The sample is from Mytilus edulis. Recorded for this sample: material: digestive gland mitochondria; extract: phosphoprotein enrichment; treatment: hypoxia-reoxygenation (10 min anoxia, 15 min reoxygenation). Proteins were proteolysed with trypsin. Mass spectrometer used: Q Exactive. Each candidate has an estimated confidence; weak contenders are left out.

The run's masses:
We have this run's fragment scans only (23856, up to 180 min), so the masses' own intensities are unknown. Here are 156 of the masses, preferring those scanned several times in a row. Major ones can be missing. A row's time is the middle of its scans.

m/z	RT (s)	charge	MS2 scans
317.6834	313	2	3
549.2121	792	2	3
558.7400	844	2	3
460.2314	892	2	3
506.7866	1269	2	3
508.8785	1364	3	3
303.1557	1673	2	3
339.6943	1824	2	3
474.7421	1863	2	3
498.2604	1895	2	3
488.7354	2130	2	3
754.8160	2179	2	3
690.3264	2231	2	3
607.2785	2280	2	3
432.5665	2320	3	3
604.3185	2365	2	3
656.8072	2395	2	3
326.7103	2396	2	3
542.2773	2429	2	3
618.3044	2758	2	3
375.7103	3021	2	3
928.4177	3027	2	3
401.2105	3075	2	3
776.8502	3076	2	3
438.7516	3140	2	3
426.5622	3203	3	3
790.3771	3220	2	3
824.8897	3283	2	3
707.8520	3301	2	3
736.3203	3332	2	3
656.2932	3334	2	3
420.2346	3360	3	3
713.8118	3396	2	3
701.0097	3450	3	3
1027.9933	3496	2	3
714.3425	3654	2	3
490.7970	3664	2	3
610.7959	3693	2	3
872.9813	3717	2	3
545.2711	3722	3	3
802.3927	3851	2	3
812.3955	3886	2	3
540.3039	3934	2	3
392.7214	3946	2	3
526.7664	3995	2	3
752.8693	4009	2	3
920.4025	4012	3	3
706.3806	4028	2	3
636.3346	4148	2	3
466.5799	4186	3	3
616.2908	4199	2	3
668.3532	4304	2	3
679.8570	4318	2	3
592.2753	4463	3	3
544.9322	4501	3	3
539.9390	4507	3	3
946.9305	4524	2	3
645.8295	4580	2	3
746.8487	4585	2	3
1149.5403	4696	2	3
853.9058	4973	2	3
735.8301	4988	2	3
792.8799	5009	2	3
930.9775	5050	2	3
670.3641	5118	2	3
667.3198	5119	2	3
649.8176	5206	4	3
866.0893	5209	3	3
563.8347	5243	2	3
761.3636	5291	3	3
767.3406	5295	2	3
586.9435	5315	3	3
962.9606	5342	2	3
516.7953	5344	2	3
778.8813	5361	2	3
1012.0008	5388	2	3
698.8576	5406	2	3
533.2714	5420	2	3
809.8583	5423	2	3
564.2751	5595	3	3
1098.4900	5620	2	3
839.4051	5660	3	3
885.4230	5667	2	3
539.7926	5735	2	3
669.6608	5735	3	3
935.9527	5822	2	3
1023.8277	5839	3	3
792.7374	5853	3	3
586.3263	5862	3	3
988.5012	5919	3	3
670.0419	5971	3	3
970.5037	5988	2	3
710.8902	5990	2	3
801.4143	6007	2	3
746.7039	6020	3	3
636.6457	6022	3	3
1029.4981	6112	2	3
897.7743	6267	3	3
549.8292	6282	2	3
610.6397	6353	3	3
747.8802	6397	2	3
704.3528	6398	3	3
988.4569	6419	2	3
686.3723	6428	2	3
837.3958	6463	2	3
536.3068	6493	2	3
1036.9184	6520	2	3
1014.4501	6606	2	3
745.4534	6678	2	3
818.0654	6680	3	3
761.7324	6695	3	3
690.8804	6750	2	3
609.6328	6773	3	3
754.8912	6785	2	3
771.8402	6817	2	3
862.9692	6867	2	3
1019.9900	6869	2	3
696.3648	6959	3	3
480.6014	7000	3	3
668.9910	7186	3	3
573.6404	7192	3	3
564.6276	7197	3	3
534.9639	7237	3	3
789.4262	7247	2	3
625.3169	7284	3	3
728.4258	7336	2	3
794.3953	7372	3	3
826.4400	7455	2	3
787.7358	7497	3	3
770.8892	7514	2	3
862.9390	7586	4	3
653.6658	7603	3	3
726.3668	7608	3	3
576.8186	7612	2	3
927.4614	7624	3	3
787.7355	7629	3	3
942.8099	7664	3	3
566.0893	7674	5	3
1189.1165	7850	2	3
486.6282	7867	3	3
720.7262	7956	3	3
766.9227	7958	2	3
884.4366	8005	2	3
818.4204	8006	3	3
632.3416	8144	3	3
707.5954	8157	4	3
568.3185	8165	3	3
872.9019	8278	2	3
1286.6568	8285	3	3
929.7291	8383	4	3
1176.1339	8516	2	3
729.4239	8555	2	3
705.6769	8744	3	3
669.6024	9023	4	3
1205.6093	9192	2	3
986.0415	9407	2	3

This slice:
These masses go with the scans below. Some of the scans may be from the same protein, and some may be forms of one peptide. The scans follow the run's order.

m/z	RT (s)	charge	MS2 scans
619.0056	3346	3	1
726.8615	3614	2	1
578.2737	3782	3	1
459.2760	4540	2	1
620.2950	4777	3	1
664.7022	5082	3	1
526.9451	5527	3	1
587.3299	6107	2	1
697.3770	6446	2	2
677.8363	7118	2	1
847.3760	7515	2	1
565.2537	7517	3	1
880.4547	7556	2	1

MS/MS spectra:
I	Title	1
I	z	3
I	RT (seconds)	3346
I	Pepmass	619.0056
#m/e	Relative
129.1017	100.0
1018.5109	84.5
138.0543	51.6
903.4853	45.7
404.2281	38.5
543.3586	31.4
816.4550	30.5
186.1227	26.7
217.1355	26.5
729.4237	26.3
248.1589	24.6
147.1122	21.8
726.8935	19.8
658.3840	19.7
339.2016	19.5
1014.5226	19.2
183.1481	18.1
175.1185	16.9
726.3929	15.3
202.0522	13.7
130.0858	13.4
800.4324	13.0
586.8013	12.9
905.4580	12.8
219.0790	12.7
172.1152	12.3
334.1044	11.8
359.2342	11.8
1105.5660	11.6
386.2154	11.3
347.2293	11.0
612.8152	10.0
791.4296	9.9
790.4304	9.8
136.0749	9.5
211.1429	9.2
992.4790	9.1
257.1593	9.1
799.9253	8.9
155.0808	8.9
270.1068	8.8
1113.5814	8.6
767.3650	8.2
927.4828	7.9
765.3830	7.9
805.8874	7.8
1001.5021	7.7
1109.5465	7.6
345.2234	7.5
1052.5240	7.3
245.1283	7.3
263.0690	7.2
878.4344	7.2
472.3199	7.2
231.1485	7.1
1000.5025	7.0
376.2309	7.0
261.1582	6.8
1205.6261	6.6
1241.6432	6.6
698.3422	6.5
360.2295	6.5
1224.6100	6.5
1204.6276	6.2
Top candidate: AGKFPIQVSHNESLVTK (very strong, 99%)
Fragment annotation: 129.1017 y1-18, 130.0858 y1-17, 147.1122 y1, 248.1589 y2, 257.1593 b3, 339.2016 internal PIQ, 347.2293 y3, 376.2309 a4, 386.2154 b4-18, 404.2281 b4, 612.8152 y11-17^2+, 698.3422 b13^2+, 726.3929 y13^2+, 726.8935 y13^2+ iso1, 790.4304 y7, 791.4296 y7 iso1, 799.9253 y14^2+, 800.4324 y14^2+ iso1, 927.4828 y8, 1014.5226 y9, 1113.5814 y10, 1224.6100 y11-17, 1241.6432 y11

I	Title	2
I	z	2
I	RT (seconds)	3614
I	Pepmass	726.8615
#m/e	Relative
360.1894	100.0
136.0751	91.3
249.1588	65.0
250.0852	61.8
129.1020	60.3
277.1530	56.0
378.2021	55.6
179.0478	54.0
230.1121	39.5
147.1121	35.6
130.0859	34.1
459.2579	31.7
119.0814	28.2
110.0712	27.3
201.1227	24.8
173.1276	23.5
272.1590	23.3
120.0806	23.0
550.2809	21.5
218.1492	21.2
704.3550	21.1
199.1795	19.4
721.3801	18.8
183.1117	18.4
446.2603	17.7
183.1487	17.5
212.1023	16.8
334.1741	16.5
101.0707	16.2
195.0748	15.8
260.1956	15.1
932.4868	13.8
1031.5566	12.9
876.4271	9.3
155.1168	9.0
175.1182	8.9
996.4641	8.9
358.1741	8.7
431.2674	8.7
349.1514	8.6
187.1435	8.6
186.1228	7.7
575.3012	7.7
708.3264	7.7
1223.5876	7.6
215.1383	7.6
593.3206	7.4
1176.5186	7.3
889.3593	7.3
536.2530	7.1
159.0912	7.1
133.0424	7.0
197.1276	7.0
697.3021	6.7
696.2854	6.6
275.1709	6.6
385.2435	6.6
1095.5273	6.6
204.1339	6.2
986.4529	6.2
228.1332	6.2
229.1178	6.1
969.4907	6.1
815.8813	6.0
Top candidate: TQQVM(ox)QGAFDIAK (very strong, 99%)
Fragment annotation: 101.0707 imm Q, 120.0806 imm F, 129.1020 y1-18, 130.0859 y1-17, 147.1121 y1, 201.1227 y2-17, 212.1023 b2-18, 218.1492 y2, 230.1121 b2, 358.1741 b3, 446.2603 y4, 593.3206 y5, 704.3550 y7-17, 721.3801 y7, 996.4641 y9, 1095.5273 y10, 1223.5876 y11

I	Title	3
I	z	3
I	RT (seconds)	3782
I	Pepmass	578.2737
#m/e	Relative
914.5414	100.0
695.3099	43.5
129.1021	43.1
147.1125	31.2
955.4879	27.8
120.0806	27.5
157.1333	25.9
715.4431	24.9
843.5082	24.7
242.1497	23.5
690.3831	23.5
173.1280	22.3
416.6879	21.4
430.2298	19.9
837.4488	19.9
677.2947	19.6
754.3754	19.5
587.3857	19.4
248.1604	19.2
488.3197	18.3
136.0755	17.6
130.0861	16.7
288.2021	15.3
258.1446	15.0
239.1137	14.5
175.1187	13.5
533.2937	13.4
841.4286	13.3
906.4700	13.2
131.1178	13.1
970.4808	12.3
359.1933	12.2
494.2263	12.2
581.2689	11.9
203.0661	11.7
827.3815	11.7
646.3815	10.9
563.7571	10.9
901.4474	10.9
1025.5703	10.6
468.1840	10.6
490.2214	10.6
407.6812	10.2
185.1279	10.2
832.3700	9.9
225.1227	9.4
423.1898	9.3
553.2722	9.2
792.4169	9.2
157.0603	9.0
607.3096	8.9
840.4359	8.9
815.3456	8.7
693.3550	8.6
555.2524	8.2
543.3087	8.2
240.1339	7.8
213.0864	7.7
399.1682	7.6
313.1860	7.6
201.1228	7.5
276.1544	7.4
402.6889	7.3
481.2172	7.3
Top candidate: HTDNINHFFIAM(ox)EK (very strong, 99%)
Fragment annotation: 120.0806 imm F, 129.1021 y1-18, 130.0861 y1-17, 147.1125 y1, 239.1137 b2, 258.1446 y2-18, 276.1544 y2, 359.1933 y3-64, 407.6812 b7-18^2+, 416.6879 b7^2+, 423.1898 y3, 430.2298 y4-64, 468.1840 b4, 481.2172 b8-18^2+, 490.2214 b8^2+, 494.2263 y4, 543.3087 y5-64, 553.2722 a5, 563.7571 b9^2+, 581.2689 b5, 607.3096 y5, 677.2947 b6-18, 690.3831 y6-64, 695.3099 b6, 754.3754 y6, 815.3456 b7-17, 832.3700 b7, 837.4488 y7-64, 901.4474 y7

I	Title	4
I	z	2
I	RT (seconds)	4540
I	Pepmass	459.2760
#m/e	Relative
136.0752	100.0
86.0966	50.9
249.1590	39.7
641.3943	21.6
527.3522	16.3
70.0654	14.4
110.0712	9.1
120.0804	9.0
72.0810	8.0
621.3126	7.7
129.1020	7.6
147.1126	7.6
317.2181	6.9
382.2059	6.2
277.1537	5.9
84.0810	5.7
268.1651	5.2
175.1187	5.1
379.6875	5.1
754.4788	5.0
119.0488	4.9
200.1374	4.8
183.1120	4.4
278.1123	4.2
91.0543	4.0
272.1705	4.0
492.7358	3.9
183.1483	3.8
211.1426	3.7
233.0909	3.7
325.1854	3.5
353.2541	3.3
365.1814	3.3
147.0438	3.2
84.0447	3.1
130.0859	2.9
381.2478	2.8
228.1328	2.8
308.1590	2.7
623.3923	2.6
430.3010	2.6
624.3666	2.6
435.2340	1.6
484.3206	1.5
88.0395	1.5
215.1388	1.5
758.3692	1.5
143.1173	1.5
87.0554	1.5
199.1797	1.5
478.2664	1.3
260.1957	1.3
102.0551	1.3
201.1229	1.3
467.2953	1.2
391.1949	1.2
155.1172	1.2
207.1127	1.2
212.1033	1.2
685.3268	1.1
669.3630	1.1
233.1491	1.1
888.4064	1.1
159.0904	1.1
Top candidate: YINPLGIK (very strong, 99%)
Fragment annotation: 70.0654 imm P, 84.0810 imm K-17, 86.0966 imm L/I, 87.0554 imm N, 129.1020 y1-18, 130.0859 y1-17, 136.0752 imm Y, 147.1126 y1, 183.1483 internal PL-28, 200.1374 internal IN-28, 211.1426 internal PL, 212.1033 internal NP, 228.1328 internal IN, 249.1590 a2, 260.1957 y2, 268.1651 internal PLG, 277.1537 b2, 317.2181 y3, 325.1854 internal INP, 381.2478 internal PLGI, 382.2059 internal NPLG, 391.1949 b3, 430.3010 y4, 527.3522 y5, 624.3666 y6-17, 641.3943 y6, 754.4788 y7

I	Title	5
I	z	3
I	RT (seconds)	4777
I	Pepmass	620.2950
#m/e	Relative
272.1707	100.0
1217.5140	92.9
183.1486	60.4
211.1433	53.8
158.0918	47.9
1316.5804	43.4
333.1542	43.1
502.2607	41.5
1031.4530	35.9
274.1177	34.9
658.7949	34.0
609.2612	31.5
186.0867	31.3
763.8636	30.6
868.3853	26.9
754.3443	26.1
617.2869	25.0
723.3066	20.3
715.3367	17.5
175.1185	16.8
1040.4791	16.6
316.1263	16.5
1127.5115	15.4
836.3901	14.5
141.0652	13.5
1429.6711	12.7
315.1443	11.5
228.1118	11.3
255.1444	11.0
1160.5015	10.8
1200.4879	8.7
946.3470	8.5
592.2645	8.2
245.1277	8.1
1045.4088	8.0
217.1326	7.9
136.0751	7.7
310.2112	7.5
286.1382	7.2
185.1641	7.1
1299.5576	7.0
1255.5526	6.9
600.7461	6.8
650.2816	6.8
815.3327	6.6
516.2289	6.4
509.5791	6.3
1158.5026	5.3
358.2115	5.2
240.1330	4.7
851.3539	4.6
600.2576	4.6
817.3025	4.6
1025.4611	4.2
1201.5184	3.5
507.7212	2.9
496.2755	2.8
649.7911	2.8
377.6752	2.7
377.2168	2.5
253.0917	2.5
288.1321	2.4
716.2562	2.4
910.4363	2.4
Top candidate: NAFPLVGEYNHDTEPR (moderate, 75%)
Fragment annotation: 136.0751 imm Y, 158.0918 a2, 175.1185 y1, 183.1486 internal PL-28, 186.0867 b2, 211.1433 internal PL, 217.1326 internal FP-28, 245.1277 internal FP, 253.0917 internal HD, 255.1444 y2-17, 272.1707 y2, 286.1382 internal VGE, 310.2112 internal PLV, 315.1443 b3-18, 316.1263 b3-17, 333.1542 b3, 358.2115 internal FPL, 377.6752 y6^2+, 496.2755 internal PLVGE, 502.2607 y4, 507.7212 y8-17^2+, 509.5791 y13^3+, 516.2289 y8^2+, 600.2576 y5-17, 600.7461 y10-17^2+, 609.2612 y10^2+, 617.2869 y5, 649.7911 y11-18^2+, 650.2816 y11-17^2+, 658.7949 y11^2+, 715.3367 y12^2+, 754.3443 y6, 763.8636 y13^2+, 851.3539 y7-17, 868.3853 y7, 1031.4530 y8, 1160.5015 y9, 1200.4879 y10-17, 1217.5140 y10, 1299.5576 y11-17, 1316.5804 y11, 1429.6711 y12

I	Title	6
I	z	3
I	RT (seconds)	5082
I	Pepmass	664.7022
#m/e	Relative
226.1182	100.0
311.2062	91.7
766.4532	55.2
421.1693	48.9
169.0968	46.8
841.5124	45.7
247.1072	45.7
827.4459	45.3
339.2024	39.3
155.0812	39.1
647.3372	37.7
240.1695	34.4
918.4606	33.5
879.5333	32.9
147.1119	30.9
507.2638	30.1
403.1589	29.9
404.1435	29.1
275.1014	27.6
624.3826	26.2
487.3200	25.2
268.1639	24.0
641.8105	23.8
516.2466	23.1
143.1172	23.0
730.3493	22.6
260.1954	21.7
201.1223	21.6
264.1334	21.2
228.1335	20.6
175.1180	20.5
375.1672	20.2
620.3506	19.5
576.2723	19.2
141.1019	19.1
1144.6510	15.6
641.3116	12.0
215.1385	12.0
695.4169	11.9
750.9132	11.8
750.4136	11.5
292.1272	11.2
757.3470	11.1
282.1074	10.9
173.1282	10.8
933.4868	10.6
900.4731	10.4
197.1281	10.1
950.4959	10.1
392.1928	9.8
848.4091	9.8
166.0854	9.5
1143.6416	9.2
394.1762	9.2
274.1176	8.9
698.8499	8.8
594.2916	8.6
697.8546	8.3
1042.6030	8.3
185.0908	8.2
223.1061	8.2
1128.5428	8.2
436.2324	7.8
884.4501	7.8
Top candidate: APGIPGPGTTTYIAAHNLIK (very strong, 99%)
Fragment annotation: 141.1019 a2, 147.1119 y1, 169.0968 b2, 226.1182 b3, 260.1954 y2, 268.1639 internal PGI, 311.2062 a4, 339.2024 b4, 487.3200 y4, 624.3826 y5, 695.4169 y6, 750.4136 y14^2+, 750.9132 y14^2+ iso1, 766.4532 y7, 827.4459 y16^2+, 879.5333 y8, 950.4959 b11, 1042.6030 y9, 1143.6416 y10

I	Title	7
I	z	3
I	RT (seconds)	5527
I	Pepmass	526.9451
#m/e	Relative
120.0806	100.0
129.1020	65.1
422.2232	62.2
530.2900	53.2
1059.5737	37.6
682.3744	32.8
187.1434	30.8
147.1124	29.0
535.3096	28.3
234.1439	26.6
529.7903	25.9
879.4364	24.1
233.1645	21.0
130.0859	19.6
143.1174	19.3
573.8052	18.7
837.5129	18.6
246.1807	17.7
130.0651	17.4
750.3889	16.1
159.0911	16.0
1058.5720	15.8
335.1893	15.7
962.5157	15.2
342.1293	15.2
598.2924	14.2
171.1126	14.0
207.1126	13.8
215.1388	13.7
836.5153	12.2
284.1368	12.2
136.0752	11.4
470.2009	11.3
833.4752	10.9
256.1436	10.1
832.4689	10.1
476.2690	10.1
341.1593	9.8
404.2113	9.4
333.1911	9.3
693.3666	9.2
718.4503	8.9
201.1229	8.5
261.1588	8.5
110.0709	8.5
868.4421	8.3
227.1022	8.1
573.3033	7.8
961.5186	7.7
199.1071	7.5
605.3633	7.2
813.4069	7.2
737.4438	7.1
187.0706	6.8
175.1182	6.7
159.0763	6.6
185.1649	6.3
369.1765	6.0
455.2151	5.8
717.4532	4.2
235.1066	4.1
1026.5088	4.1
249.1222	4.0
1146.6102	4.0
Top candidate: EGIKPWGEFISTSK (very strong, 99%)
Fragment annotation: 120.0806 imm F, 129.1020 y1-18, 130.0859 y1-17, 147.1124 y1, 159.0763 a2, 159.0911 imm W, 187.0706 b2, 234.1439 y2, 335.1893 y3, 341.1593 internal PWG, 404.2113 y4-18, 422.2232 y4, 470.2009 internal PWGE, 535.3096 y5, 682.3744 y6, 693.3666 b6-18, 750.3889 b7-18, 868.4421 y8, 879.4364 b8-18, 1026.5088 b9-18

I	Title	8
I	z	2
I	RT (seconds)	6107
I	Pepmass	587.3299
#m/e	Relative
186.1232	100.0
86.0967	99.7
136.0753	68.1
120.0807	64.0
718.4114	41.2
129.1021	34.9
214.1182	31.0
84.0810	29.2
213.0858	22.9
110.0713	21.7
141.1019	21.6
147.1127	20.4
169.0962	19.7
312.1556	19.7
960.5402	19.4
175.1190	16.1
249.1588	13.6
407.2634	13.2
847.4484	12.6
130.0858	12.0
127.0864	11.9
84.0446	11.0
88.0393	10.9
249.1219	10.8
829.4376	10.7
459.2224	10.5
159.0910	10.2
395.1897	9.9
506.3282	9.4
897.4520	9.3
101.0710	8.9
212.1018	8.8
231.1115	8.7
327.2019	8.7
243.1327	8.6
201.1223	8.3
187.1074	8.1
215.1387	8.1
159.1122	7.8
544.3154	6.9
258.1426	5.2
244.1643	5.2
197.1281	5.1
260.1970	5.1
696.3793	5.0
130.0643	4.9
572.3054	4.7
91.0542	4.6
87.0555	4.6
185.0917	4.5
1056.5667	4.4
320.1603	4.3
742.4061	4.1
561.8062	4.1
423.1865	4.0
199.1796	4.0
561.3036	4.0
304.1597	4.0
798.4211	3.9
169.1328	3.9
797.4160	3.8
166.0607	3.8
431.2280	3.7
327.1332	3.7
Top candidate: NVLEPDVFLK (very strong, 99%)
Fragment annotation: 84.0446 imm E-18, 84.0810 imm K-17, 86.0967 imm L/I, 87.0555 a1, 88.0393 imm D, 120.0807 imm F, 129.1021 y1-18, 130.0858 y1-17, 147.1127 y1, 185.0917 internal PD-28, 186.1232 a2, 213.0858 internal PD, 214.1182 b2, 215.1387 internal LE-28, 243.1327 internal LE, 260.1970 y2, 312.1556 internal PDV, 327.2019 b3, 407.2634 y3, 459.2224 internal PDVF, 506.3282 y4, 572.3054 internal PDVFL, 718.4114 y6, 829.4376 y7-18, 847.4484 y7, 960.5402 y8

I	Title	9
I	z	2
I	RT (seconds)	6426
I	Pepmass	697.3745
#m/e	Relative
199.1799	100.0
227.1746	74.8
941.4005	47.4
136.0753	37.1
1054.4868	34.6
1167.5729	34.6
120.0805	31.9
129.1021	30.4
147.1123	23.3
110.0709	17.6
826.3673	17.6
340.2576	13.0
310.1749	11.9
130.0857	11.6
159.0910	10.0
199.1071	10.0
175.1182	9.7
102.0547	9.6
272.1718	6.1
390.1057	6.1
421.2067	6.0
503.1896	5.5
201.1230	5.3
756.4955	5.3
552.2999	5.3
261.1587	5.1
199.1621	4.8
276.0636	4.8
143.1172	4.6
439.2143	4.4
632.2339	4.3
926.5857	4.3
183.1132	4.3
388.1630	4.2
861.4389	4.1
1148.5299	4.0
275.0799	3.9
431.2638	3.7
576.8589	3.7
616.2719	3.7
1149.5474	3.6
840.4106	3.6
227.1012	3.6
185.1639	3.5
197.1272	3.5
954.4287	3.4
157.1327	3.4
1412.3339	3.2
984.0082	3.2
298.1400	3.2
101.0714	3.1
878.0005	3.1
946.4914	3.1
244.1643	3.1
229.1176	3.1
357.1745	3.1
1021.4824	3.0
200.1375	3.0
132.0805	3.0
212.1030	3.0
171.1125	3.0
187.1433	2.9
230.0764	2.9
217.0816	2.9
Top candidate: ILLLDC(cam)NLEYK (very strong, 99%)
Fragment annotation: 102.0547 imm E, 129.1021 y1-18, 130.0857 y1-17, 136.0753 imm Y, 147.1123 y1, 199.1799 a2, 201.1230 internal LD-28, 227.1746 b2, 229.1176 internal LD, 275.0799 internal C(cam)N, 276.0636 internal DC(cam), 310.1749 y2, 340.2576 b3, 357.1745 internal NLE, 388.1630 internal C(cam)NL, 390.1057 internal DC(cam)N, 421.2067 y3-18, 439.2143 y3, 503.1896 internal LDC(cam)N, 552.2999 y4, 826.3673 y6, 941.4005 y7, 1054.4868 y8, 1149.5474 y9-18, 1167.5729 y9

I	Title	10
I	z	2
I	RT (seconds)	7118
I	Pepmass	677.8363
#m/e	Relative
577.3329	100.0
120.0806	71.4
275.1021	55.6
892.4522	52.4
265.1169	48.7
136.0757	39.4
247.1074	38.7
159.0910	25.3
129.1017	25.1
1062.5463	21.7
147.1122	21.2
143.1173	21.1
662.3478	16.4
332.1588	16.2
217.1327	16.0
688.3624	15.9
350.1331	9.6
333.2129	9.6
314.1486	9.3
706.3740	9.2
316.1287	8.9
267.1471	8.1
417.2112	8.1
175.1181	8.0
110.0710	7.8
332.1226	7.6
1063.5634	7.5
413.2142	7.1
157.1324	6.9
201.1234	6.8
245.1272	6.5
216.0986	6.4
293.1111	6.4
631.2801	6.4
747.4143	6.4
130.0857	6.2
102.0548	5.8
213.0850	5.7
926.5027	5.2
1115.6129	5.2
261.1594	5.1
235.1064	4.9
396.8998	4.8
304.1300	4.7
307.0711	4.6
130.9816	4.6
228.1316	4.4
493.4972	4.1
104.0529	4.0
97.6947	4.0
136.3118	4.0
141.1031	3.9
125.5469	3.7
Top candidate: EYGIWEPFSVK (very strong, 99%)
Fragment annotation: 102.0548 a1, 120.0806 imm F, 129.1017 y1-18, 130.0857 y1-17, 136.0757 imm Y, 147.1122 y1, 159.0910 imm W, 217.1327 internal PF-28, 235.1064 internal FS, 245.1272 internal PF, 265.1169 a2, 275.1021 b2-18, 293.1111 b2, 314.1486 internal PFS-18, 316.1287 internal WE, 332.1226 b3-18, 332.1588 internal PFS, 333.2129 y3, 350.1331 b3, 577.3329 y5, 631.2801 b5-18, 688.3624 y6-18, 706.3740 y6, 892.4522 y7

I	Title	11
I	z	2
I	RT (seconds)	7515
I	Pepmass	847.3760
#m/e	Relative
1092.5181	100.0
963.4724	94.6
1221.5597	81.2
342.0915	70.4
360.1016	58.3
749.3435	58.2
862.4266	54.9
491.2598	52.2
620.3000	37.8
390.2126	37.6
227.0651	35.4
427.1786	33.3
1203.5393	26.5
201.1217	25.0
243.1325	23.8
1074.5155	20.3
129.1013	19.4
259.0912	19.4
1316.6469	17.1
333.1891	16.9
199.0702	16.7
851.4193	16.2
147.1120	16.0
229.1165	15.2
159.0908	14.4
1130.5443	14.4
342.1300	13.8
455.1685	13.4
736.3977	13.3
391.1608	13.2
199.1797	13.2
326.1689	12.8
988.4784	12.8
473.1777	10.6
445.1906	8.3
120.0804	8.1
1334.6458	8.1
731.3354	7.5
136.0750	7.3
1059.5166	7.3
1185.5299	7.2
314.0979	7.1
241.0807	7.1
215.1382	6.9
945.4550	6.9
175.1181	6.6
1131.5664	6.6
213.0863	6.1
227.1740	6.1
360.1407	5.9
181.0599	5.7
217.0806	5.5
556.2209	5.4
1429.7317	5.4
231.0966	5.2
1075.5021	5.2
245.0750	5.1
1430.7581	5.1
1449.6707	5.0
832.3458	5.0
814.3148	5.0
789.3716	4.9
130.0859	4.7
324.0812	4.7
Top candidate: EDDLEETLEETGWK (very strong, 99%)
Fragment annotation: 129.1013 y1-18, 130.0859 y1-17, 147.1120 y1, 159.0908 imm W, 201.1217 internal DL-28, 213.0863 internal ET-18, 215.1382 internal TL, 217.0806 a2, 227.0651 b2-18, 229.1165 internal DL, 231.0966 internal ET, 241.0807 internal EE-18, 243.1325 internal LE, 245.0750 b2, 259.0912 internal EE, 333.1891 y2, 342.0915 b3-18, 342.1300 internal EET-18, 360.1016 b3, 360.1407 internal EET, 390.2126 y3, 491.2598 y4, 620.3000 y5, 731.3354 y6-18, 749.3435 y6, 814.3148 b7-18, 862.4266 y7, 945.4550 y8-18, 963.4724 y8, 1074.5155 y9-18, 1075.5021 y9-17, 1092.5181 y9, 1203.5393 y10-18, 1221.5597 y10, 1334.6458 y11, 1449.6707 y12

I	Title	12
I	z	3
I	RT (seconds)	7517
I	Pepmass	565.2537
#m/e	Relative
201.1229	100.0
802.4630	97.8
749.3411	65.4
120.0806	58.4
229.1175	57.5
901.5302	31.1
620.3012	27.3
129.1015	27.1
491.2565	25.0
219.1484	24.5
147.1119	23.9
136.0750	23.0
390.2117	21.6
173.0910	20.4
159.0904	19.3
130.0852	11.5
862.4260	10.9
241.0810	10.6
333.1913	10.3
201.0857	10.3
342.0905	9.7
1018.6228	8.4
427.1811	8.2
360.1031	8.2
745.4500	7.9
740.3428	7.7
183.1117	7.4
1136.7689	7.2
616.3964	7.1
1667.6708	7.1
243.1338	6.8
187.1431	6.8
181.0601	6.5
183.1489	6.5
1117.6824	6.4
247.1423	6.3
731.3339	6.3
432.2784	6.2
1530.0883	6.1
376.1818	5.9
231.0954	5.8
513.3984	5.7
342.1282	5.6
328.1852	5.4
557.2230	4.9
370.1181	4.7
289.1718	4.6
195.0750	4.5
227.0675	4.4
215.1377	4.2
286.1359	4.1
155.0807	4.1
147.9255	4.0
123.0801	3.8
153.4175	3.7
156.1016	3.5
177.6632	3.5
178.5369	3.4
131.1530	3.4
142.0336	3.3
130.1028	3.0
Same neutral mass as scan 11, at another charge and at about the same time. The peaks in common include that scan's b3, y1, y2, y3, y4, y5, y6 and y7.
Top candidate: EDDLEETLEETGWK (very strong, 99%)
Fragment annotation: 129.1015 y1-18, 130.0852 y1-17, 147.1119 y1, 159.0904 imm W, 227.0675 b2-18, 333.1913 y2, 342.0905 b3-18, 360.1031 b3, 390.2117 y3, 491.2565 y4, 620.3012 y5, 731.3339 y6-18, 749.3411 y6, 862.4260 y7

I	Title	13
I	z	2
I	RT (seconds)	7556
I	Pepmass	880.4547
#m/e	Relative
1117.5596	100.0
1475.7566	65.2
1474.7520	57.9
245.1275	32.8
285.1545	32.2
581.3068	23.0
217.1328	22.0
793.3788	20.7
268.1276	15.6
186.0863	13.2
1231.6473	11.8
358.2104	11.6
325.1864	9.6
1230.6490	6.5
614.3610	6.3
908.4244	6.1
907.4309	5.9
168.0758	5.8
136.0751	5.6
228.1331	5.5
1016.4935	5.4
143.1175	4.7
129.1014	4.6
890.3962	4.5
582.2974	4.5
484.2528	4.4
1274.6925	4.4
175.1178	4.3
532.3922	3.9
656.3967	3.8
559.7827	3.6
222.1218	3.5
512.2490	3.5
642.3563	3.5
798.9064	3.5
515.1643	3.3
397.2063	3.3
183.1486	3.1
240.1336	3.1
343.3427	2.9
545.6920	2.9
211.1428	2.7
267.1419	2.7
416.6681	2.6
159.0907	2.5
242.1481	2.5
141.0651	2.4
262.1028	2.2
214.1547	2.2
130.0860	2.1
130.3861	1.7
Top candidate: QGVPFLPLNPDFSATR selected as M+1 (weak, 60%)
Fragment annotation: 168.0758 b2-18, 175.1178 y1, 183.1486 internal LP-28, 186.0863 b2, 211.1428 internal LP, 217.1328 internal PF-28, 228.1331 internal LN, 245.1275 internal PF, 267.1419 b3-18, 268.1276 b3-17, 285.1545 b3, 325.1864 internal PLN, 358.2104 internal PFL, 512.2490 b5-17, 581.3068 y5, 614.3610 a6, 642.3563 b6, 793.3788 y7, 890.3962 y8-17, 907.4309 y8, 1117.5596 y10, 1230.6490 y11, 1231.6473 y11 iso1, 1474.7520 y13, 1475.7566 y13 iso1

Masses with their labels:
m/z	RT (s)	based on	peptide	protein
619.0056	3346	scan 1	AGKFPIQVSHNESLVTK	RP-L10Ae (A0A8S3R1D1)
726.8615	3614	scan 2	TQQVM(ox)QGAFDIAK	GIT2 (A0A8S3TUU6)
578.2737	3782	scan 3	HTDNINHFFIAM(ox)EK	IQGAP1 (A0A8S3PRI4)
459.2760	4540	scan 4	YINPLGIK	beta-glucosidase (A0A8S3RN05)
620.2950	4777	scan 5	NAFPLVGEYNHDTEPR (uncertain)	-
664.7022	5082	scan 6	APGIPGPGTTTYIAAHNLIK	beta-glucosidase (A0A8S3RN05)
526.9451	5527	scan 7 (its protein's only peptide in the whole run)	EGIKPWGEFISTSK	PRA1 family protein (A0A8S3U5E6) (rests on one peptide)
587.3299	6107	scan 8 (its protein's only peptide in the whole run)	NVLEPDVFLK	TSG101 (A0A8S3U9Q1) (rests on one peptide)
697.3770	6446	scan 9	ILLLDC(cam)NLEYK	T-complex protein 1 subunit gamma (A0A8S3USK8)
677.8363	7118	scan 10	EYGIWEPFSVK	T-complex protein 1 subunit gamma (A0A8S3USK8)
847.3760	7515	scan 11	EDDLEETLEETGWK	Transmembrane 9 superfamily member (A0A8S3Q2D0)
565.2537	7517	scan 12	EDDLEETLEETGWK	Transmembrane 9 superfamily member (A0A8S3Q2D0)
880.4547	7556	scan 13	QGVPFLPLNPDFSATR selected as M+1 (uncertain)	GIT2 (A0A8S3TUU6), if the peptide is right

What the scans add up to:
- Scans 4 and 6: 2 peptides of beta-glucosidase (MEDL_24477, A0A8S3RN05). These scans cover residues 1068-1075 and 1146-1165 of its 1336 residues.
- Scans 9 and 10: 2 peptides of T-complex protein 1 subunit gamma (MEDL_60324, A0A8S3USK8). These scans cover residues 236-246 and 490-500 of its 548 residues.